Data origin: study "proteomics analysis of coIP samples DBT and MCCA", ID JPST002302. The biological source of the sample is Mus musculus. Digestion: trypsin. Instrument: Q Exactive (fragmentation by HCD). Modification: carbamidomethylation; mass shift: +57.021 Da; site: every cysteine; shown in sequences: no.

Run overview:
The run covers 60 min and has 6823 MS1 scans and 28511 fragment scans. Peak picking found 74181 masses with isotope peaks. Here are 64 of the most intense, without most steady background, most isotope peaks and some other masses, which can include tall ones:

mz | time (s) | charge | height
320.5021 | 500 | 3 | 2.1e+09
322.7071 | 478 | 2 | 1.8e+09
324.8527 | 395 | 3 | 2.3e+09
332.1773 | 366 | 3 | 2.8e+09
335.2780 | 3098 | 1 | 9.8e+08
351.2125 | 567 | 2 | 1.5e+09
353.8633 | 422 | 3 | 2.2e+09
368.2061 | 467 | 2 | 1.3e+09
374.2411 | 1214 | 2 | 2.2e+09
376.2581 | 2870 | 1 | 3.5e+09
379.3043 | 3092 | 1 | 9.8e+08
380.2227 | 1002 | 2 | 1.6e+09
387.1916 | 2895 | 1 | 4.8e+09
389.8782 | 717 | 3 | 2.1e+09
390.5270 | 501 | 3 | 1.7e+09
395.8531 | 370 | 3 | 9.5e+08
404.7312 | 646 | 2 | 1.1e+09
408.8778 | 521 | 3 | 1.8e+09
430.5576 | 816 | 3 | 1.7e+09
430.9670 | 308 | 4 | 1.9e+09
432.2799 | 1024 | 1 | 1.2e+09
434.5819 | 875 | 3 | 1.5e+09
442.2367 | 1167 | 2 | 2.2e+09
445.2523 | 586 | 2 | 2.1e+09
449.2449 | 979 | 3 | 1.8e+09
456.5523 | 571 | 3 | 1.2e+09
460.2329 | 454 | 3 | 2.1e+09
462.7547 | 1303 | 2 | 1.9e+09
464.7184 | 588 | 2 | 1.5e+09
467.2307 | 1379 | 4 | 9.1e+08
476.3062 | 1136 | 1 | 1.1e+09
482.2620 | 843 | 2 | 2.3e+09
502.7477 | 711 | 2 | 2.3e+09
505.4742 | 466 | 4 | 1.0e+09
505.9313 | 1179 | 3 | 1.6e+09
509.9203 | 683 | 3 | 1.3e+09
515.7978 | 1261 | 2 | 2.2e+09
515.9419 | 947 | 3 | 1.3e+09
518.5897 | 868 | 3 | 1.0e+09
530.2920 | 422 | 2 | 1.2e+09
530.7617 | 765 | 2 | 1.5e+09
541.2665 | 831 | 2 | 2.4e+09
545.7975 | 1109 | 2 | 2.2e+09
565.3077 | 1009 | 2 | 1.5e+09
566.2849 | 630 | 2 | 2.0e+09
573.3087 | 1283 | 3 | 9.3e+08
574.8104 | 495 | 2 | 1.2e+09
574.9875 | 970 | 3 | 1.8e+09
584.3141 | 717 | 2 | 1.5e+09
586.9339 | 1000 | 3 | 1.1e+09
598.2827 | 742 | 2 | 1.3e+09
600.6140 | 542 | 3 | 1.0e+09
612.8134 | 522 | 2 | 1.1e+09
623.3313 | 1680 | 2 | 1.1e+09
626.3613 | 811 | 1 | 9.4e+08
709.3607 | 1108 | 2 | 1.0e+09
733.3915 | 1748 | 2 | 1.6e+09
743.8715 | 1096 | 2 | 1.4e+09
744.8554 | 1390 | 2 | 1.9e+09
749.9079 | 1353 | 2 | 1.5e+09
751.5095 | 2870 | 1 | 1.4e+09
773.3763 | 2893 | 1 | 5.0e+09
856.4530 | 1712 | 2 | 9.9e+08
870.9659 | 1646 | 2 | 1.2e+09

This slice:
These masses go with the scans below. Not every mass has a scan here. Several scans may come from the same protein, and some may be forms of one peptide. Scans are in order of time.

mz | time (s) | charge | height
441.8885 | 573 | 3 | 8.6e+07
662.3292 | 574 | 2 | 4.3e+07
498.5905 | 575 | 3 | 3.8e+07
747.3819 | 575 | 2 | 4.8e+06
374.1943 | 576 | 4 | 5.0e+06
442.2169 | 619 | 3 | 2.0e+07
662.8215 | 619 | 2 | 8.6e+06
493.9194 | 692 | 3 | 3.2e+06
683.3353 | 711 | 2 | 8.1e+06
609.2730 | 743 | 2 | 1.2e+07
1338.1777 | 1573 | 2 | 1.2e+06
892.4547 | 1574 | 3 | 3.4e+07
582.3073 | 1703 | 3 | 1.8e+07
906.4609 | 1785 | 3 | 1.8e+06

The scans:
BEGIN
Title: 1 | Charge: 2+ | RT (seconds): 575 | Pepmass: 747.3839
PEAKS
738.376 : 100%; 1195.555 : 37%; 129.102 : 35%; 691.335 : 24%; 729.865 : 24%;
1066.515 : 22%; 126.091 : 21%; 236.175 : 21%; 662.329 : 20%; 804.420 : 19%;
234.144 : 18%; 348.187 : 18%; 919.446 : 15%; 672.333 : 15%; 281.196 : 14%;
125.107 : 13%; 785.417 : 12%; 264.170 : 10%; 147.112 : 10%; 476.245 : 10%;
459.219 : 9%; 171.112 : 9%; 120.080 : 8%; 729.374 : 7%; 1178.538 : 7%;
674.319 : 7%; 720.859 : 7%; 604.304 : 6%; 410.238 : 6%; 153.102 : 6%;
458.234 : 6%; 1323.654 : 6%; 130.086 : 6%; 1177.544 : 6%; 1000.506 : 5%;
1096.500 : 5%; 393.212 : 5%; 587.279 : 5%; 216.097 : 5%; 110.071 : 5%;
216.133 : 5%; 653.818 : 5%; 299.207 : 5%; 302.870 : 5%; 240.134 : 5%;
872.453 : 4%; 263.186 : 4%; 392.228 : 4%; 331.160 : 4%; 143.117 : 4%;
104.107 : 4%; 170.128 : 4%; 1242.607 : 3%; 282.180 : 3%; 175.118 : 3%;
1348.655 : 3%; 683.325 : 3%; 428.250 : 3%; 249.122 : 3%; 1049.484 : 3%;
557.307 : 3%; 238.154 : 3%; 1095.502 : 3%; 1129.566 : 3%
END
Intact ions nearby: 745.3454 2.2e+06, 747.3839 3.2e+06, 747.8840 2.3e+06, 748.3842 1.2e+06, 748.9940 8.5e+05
Interpreted peaks: imm F = 120.080; y(1)-H2O = 129.102; y(1)-NH3 = 130.086; a(1) = 143.117; y(1) = 147.112; b(1) = 171.112; internal SQ = 216.097; y(2)-H2O = 216.133; y(2) = 234.144; b(2)-H2O = 281.196; b(2)-NH3 = 282.180; b(2) = 299.207; y(3)-NH3 = 331.160; y(3) = 348.187; b(6)-H2O^2+ = 393.212; b(3)-H2O = 410.238; b(3) = 428.250; y(4)-H2O = 458.234; y(4)-NH3 = 459.219; y(4) = 476.245; b(4)-H2O = 557.307; y(5)-NH3 = 587.279; y(5) = 604.304; y(11)-NH3^2+ = 653.818; y(11)^2+ = 662.329; b(5)-H2O = 672.333; y(6) = 691.335; prec-H2O^2+ = 738.376; b(6)-H2O = 785.417; y(7) = 804.420; b(7)-H2O = 872.453; y(8) = 919.446; b(8)-H2O = 1000.506; y(9)-NH3 = 1049.484; y(9) = 1066.515; y(10)-H2O = 1177.544; y(10)-NH3 = 1178.538; y(10) = 1195.555; b(10)-H2O = 1242.607; y(11) = 1323.654
Peptide candidates:
1. [Acetyl]-KKEFDISQQNSK, probable, 90%
Source protein: Myosin-6 (Myh6, Q02566)

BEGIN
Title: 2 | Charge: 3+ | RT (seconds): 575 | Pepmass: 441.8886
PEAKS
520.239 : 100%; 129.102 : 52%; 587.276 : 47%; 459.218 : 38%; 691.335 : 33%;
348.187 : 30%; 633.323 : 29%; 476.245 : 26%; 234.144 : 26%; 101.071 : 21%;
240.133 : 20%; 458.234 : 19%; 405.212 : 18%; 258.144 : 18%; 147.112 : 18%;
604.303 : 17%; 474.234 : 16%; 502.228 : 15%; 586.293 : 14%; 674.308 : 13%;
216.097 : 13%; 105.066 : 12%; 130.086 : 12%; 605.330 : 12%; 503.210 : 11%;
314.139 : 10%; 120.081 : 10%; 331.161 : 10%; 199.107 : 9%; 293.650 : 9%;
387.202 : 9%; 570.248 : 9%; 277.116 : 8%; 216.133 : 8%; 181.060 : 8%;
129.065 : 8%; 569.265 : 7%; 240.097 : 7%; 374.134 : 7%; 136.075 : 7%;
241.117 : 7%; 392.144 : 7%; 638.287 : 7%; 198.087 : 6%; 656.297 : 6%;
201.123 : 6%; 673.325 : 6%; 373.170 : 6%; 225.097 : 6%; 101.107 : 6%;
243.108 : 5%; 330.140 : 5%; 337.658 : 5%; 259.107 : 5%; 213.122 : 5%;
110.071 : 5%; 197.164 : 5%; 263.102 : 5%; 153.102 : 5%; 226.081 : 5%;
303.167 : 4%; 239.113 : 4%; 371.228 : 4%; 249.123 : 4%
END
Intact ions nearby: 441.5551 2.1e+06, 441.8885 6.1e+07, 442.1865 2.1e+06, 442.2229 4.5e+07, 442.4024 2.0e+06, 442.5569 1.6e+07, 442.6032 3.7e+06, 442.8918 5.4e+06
Compared with scan 1, the neutral mass is about 170.11 Da lighter. The peaks in common include scan 1's y(1), y(2), y(3), y(4), y(5) and y(6). Shifted by that mass: that scan's b(3) to 258.144 (b(2) here).
Interpreted peaks: imm Q = 101.071; a(1) = 101.107; imm F = 120.081; y(1)-H2O = 129.102; y(1)-NH3 = 130.086; y(1) = 147.112; internal SQ-H2O = 198.087; internal IS = 201.123; internal SQ = 216.097; y(2)-H2O = 216.133; y(2) = 234.144; b(2)-H2O = 240.133; b(2)-NH3 = 241.117; internal QN = 243.108; internal EF-CO = 249.123; b(2) = 258.144; internal EF-H2O = 259.107; internal FD = 263.102; internal EF = 277.116; y(5)-H2O^2+ = 293.650; internal QNS = 330.140; y(3)-NH3 = 331.161; y(6)-NH3^2+ = 337.658; y(3) = 348.187; internal EFD-H2O = 374.134; b(3)-H2O = 387.202; internal EFD = 392.144; b(3) = 405.212; y(4)-H2O = 458.234; y(4)-NH3 = 459.218; y(4) = 476.245; b(4)-H2O = 502.228; b(4)-NH3 = 503.210; b(4) = 520.239; y(5)-H2O = 586.293; y(5)-NH3 = 587.276; y(5) = 604.303; a(5) = 605.330; b(5) = 633.323; y(6)-H2O = 673.325; y(6)-NH3 = 674.308; y(6) = 691.335
Peptide candidates:
1. KEFDISQQNSK, secure, 99%
Source protein: Myosin-6 (Myh6, Q02566)

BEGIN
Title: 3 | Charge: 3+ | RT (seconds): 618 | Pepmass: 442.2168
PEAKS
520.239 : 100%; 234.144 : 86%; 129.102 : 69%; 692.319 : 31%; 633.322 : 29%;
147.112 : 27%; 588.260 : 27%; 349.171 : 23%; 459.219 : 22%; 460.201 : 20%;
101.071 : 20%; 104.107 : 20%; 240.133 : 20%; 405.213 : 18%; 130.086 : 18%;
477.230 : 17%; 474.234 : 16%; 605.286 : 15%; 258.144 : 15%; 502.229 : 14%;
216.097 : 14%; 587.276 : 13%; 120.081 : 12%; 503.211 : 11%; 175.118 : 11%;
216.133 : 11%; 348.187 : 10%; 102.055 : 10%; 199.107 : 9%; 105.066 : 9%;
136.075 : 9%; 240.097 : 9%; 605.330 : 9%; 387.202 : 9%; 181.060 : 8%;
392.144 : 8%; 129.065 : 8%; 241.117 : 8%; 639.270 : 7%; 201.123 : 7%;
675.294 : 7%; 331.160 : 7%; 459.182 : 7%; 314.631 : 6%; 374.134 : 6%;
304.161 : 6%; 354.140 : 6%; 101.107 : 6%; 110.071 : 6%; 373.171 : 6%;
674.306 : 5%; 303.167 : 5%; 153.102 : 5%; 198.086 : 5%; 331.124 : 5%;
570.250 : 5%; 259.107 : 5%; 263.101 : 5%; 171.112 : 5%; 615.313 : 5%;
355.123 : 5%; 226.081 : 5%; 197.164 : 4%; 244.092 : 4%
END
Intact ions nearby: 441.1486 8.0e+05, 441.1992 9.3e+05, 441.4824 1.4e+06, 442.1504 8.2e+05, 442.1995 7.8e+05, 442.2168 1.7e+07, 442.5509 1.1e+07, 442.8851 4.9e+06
Against scan 2, this peptide measures about 0.98 Da heavier. Shared peaks include that scan's b(2), b(3), b(4), b(5), y(1) and y(2). Shifted by that mass: scan 2's y(3) to 349.171, y(4) to 477.230, y(5) to 605.286, y(6) to 692.319.
Interpreted peaks: imm Q = 101.071; a(1) = 101.107; imm E = 102.055; imm F = 120.081; y(1)-H2O = 129.102; y(1)-NH3 = 130.086; y(1) = 147.112; internal SQ-H2O = 198.086; internal IS = 201.123; internal SQ = 216.097; y(2)-H2O = 216.133; y(2) = 234.144; b(2)-H2O = 240.133; b(2)-NH3 = 241.117; internal QN[Deamidated] = 244.092; b(2) = 258.144; internal FD = 263.101; internal QN[Deamidated]S = 331.124; y(3)-H2O = 331.160; y(3) = 349.171; internal EFD-H2O = 374.134; b(3)-H2O = 387.202; internal EFD = 392.144; b(3) = 405.213; internal SQQN[Deamidated] = 459.182; y(4)-H2O = 459.219; y(4)-NH3 = 460.201; y(4) = 477.230; b(4)-H2O = 502.229; b(4)-NH3 = 503.211; b(4) = 520.239; y(5)-H2O = 587.276; y(5)-NH3 = 588.260; y(5) = 605.286; a(5) = 605.330; b(5)-H2O = 615.313; b(5) = 633.322; y(6)-H2O = 674.306; y(6)-NH3 = 675.294; y(6) = 692.319
Peptide candidates:
1. KEFDISQQN[Deamidated]SK, probable, 85%
2. KEFDISQQ[Deamidated]NSK, outside chance, 10%
The fragments leave the site open.
Source protein: Myosin-6 (Myh6, Q02566)

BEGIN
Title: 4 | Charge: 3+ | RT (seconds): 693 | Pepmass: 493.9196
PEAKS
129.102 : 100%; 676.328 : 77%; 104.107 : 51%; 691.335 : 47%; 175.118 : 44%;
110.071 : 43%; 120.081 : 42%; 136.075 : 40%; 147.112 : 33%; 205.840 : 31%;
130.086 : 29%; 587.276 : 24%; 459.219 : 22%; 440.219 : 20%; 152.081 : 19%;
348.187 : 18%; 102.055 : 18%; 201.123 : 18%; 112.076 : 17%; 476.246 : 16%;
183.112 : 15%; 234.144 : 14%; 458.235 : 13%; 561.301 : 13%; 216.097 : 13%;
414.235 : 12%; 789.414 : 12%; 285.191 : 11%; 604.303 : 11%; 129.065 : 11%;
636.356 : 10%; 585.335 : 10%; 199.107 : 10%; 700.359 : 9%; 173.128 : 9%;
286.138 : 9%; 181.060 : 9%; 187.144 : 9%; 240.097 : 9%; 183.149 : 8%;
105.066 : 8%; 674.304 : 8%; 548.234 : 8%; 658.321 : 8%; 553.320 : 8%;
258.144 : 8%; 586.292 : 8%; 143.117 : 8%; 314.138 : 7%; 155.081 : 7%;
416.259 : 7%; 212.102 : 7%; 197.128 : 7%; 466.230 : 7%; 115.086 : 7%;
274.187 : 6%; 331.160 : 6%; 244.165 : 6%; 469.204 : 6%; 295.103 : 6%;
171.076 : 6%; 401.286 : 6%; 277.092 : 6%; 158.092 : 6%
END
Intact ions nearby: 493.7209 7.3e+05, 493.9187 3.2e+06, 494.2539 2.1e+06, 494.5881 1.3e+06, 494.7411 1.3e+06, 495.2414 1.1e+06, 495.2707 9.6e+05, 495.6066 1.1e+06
Interpreted peaks: imm E = 102.055; imm F = 120.081; y(1)-H2O = 129.102; y(1)-NH3 = 130.086; y(1) = 147.112; b(3)-NH3^2+ = 199.107; y(2) = 234.144; b(2) = 285.191; y(3)-NH3 = 331.160; y(3) = 348.187; b(3) = 414.235; y(4)-H2O = 458.235; y(4)-NH3 = 459.219; y(4) = 476.246; internal K[Formyl]EFD = 548.234; b(4) = 561.301; y(5)-H2O = 586.292; y(5)-NH3 = 587.276; y(5) = 604.303; b(5)-H2O = 658.321; y(6)-NH3 = 674.304; b(5) = 676.328; y(6) = 691.335; b(6) = 789.414
Peptide candidates:
1. KK[Formyl]EFDISQQNSK, uncertain, 45%
2. K[Formyl]KEFDISQQNSK, uncertain, 40%
The fragments leave the site open.
Source protein: Myosin-6 (Myh6, Q02566)

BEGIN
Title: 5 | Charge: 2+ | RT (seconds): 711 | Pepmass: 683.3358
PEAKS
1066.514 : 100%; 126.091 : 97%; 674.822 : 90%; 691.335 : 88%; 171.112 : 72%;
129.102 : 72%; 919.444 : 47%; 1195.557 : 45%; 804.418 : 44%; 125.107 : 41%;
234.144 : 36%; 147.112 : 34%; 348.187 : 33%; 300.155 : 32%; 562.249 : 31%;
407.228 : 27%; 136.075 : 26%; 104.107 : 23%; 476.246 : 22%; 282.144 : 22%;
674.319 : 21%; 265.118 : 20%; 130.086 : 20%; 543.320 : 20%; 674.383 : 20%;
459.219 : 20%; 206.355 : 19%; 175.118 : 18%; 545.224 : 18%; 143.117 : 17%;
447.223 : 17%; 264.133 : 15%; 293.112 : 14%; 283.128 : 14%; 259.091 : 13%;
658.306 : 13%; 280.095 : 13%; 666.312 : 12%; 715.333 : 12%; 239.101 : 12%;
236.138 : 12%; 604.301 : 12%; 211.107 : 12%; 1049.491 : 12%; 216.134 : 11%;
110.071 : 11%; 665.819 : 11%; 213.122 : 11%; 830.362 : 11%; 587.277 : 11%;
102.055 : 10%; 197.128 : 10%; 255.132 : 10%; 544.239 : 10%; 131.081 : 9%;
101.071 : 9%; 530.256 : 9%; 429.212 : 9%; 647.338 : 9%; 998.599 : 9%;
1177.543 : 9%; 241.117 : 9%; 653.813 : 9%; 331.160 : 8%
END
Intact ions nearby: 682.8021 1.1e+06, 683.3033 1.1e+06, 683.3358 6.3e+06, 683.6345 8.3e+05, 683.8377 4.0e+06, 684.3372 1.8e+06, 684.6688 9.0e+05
Against scan 2, this peptide measures about 42.01 Da heavier. Recurring here: that scan's y(1), y(2), y(3), y(4), y(5) and y(6). Moved by the same mass: scan 2's b(2) to 300.155, b(3) to 447.223, b(4) to 562.249.
Interpreted peaks: imm Q = 101.071; imm E = 102.055; y(1)-H2O = 129.102; y(1)-NH3 = 130.086; a(1) = 143.117; y(1) = 147.112; b(1) = 171.112; y(2)-H2O = 216.134; y(2) = 234.144; b(2)-H2O = 282.144; b(2)-NH3 = 283.128; b(2) = 300.155; y(3)-NH3 = 331.160; y(3) = 348.187; b(3)-H2O = 429.212; b(3) = 447.223; y(4)-NH3 = 459.219; y(4) = 476.246; b(4)-H2O = 544.239; b(4)-NH3 = 545.224; b(4) = 562.249; y(5)-NH3 = 587.277; y(5) = 604.301; b(5)-NH3 = 658.306; prec-NH3^2+ = 674.822; y(6) = 691.335; y(7) = 804.418; y(8) = 919.444; y(9)-NH3 = 1049.491; y(9) = 1066.514; y(10)-H2O = 1177.543; y(10) = 1195.557
Peptide candidates:
1. [Acetyl]-KEFDISQQNSK, probable, 90%
Source protein: Myosin-6 (Myh6, Q02566)

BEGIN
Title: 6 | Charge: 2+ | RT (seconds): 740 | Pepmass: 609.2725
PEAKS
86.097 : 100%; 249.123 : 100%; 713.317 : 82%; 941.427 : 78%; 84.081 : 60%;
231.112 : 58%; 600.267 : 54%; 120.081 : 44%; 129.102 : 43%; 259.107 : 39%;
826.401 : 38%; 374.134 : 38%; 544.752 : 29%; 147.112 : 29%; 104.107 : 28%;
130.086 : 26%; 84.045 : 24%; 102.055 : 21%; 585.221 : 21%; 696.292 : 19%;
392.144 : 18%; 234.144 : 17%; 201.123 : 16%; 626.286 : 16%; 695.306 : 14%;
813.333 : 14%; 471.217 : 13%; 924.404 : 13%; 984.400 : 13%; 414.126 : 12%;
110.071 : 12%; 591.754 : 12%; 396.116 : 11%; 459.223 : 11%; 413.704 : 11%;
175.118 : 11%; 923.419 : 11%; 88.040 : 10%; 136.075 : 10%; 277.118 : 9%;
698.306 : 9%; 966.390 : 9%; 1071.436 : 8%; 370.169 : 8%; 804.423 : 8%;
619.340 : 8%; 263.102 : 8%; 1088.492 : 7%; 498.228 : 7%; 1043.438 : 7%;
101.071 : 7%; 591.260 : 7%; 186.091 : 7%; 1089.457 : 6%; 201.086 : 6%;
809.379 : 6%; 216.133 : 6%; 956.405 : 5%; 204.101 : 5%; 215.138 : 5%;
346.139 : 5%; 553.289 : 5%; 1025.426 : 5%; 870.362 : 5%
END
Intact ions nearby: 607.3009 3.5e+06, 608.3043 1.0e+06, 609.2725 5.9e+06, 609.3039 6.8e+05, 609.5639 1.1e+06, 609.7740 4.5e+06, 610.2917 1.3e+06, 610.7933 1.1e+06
Interpreted peaks: nothing assigned
Peptide candidates: unassigned

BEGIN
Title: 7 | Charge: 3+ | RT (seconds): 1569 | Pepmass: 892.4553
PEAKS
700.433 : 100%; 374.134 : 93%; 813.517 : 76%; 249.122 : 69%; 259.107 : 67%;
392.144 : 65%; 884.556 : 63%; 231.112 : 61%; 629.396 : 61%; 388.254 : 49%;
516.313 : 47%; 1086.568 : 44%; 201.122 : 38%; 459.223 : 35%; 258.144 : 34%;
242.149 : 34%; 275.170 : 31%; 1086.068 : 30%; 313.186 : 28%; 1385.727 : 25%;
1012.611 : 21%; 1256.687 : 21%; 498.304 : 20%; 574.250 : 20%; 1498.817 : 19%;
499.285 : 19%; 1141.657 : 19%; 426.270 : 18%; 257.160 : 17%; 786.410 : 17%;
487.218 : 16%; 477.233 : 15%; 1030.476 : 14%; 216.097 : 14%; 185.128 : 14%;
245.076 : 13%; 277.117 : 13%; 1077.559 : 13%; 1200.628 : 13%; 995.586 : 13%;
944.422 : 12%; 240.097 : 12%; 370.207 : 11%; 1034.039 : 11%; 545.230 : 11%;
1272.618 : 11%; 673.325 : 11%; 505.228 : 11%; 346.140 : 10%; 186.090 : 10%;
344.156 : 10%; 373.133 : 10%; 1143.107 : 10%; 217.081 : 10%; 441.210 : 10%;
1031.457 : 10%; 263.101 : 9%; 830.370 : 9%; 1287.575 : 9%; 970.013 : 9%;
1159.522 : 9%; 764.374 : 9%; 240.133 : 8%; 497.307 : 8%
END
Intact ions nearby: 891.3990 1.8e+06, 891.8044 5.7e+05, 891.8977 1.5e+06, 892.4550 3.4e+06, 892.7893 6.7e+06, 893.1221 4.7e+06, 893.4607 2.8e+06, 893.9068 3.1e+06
Interpreted peaks: internal AL = 185.128; internal IS = 201.122; internal SQ = 216.097; internal ED-CO = 217.081; internal LQ = 242.149; internal ED = 245.076; a(2) = 249.122; y(2)-H2O = 257.160; y(2)-NH3 = 258.144; b(2)-H2O = 259.107; internal FD = 263.101; y(2) = 275.170; b(2) = 277.117; internal QAL = 313.186; internal SQQ = 344.156; internal QLQ = 370.207; internal DEQ = 373.133; b(3)-H2O = 374.134; y(3) = 388.254; b(3) = 392.144; internal LALQ = 426.270; a(4) = 477.233; b(4)-H2O = 487.218; y(4)-H2O = 498.304; y(4)-NH3 = 499.285; b(4) = 505.228; y(4) = 516.313; b(5)-H2O = 574.250; y(5) = 629.396; y(6) = 700.433; y(7) = 813.517; b(7)-H2O = 830.370; y(8) = 884.556; y(17)-NH3^2+ = 970.013; y(9)-NH3 = 995.586; y(9) = 1012.611; y(18)-NH3^2+ = 1034.039; y(19)-NH3^2+ = 1077.559; y(19)^2+ = 1086.068; y(19)^2+ isotope = 1086.568; y(10) = 1141.657; y(11) = 1256.687; b(11)-H2O = 1272.618; y(12) = 1385.727; y(13) = 1498.817
Peptide candidates:
1. EFDISQQNSKIEDEQALALQLQK, secure, 99%
Source protein: Myosin-6 (Myh6, Q02566)

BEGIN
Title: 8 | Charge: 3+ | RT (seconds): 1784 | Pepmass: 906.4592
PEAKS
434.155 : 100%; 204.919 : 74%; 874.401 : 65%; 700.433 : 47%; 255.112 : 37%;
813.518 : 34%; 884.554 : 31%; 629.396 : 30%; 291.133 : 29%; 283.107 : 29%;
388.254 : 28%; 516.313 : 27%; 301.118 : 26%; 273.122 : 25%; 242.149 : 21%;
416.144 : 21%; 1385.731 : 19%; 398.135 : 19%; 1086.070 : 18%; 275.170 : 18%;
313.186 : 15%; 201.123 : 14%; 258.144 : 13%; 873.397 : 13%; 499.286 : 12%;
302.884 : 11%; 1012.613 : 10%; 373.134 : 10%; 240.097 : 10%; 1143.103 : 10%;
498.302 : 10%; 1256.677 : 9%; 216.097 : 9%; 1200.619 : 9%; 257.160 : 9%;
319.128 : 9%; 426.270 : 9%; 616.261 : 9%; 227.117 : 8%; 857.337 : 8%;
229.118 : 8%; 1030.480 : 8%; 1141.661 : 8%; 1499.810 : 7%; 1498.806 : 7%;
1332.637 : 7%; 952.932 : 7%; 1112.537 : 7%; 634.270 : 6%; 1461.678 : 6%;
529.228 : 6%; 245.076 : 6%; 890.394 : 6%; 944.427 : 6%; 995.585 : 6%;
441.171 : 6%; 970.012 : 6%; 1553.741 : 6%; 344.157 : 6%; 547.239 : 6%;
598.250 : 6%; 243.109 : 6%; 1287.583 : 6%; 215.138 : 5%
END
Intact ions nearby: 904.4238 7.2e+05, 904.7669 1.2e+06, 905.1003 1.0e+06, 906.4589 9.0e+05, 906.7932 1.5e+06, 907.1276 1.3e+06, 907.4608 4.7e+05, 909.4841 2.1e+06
Relative to scan 7, the neutral mass is about 42.01 Da heavier. Shared peaks include that scan's y(7), y(8), y(9), y(10), y(11), y(12), y(13) and y(19)^2+. Shifted by that mass: scan 7's b(2) to 319.128, b(3) to 434.155, b(4) to 547.239.
Interpreted peaks: internal IS = 201.123; internal SQ = 216.097; internal DI = 229.118; internal LQ = 242.149; internal QN = 243.109; internal ED = 245.076; y(2)-H2O = 257.160; y(2)-NH3 = 258.144; y(2) = 275.170; a(2) = 291.133; b(2)-H2O = 301.118; internal QAL = 313.186; b(2) = 319.128; internal SQQ = 344.157; internal DEQ = 373.134; y(3) = 388.254; b(3)-H2O = 416.144; internal LALQ = 426.270; b(3) = 434.155; y(9)-NH3^2+ = 498.302; y(4)-NH3 = 499.286; y(4) = 516.313; b(4)-H2O = 529.228; b(4) = 547.239; b(5)-H2O = 616.261; y(5) = 629.396; b(5) = 634.270; y(6) = 700.433; y(7) = 813.518; y(8) = 884.554; b(7) = 890.394; b(16)^2+ = 952.932; y(17)-NH3^2+ = 970.012; y(9)-NH3 = 995.585; y(9) = 1012.613; y(19)^2+ = 1086.070; y(10) = 1141.661; y(11) = 1256.677; b(11) = 1332.637; y(12) = 1385.731; b(12) = 1461.678; y(13) = 1498.806; y(13) isotope = 1499.810
Peptide candidates:
1. [Acetyl]-EFDISQQNSKIEDEQALALQLQK, favoured, 70%
Source protein: Myosin-6 (Myh6, Q02566), if the peptide is right

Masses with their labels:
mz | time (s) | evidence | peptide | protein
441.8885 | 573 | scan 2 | KEFDISQQNSK | Myh6
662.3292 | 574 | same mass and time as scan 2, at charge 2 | KEFDISQQNSK | Myh6
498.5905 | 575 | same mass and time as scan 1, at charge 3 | [Acetyl]-KKEFDISQQNSK | Myh6
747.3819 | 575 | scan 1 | [Acetyl]-KKEFDISQQNSK | Myh6
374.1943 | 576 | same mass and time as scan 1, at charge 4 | [Acetyl]-KKEFDISQQNSK | Myh6
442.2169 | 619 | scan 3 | KEFDISQQN[Deamidated]SK (site uncertain) | Myh6
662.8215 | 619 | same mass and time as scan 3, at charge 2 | KEFDISQQN[Deamidated]SK (site uncertain) | Myh6
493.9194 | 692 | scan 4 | KK[Formyl]EFDISQQNSK (site uncertain) | Myh6
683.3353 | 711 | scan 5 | [Acetyl]-KEFDISQQNSK | Myh6
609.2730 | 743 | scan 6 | unlabelled | -
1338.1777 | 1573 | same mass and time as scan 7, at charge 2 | EFDISQQNSKIEDEQALALQLQK | Myh6
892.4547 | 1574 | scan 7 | EFDISQQNSKIEDEQALALQLQK | Myh6
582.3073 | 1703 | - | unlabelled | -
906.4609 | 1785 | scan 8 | [Acetyl]-EFDISQQNSKIEDEQALALQLQK (uncertain) | Myh6, if the peptide is right

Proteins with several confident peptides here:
- Scans 1, 2, 3, 4, 5 and 7: 3 peptides of Myosin-6 (Myh6, Q02566). These scans cover residues 1084-1108 of its 1938 residues. Scan 8 may belong here too.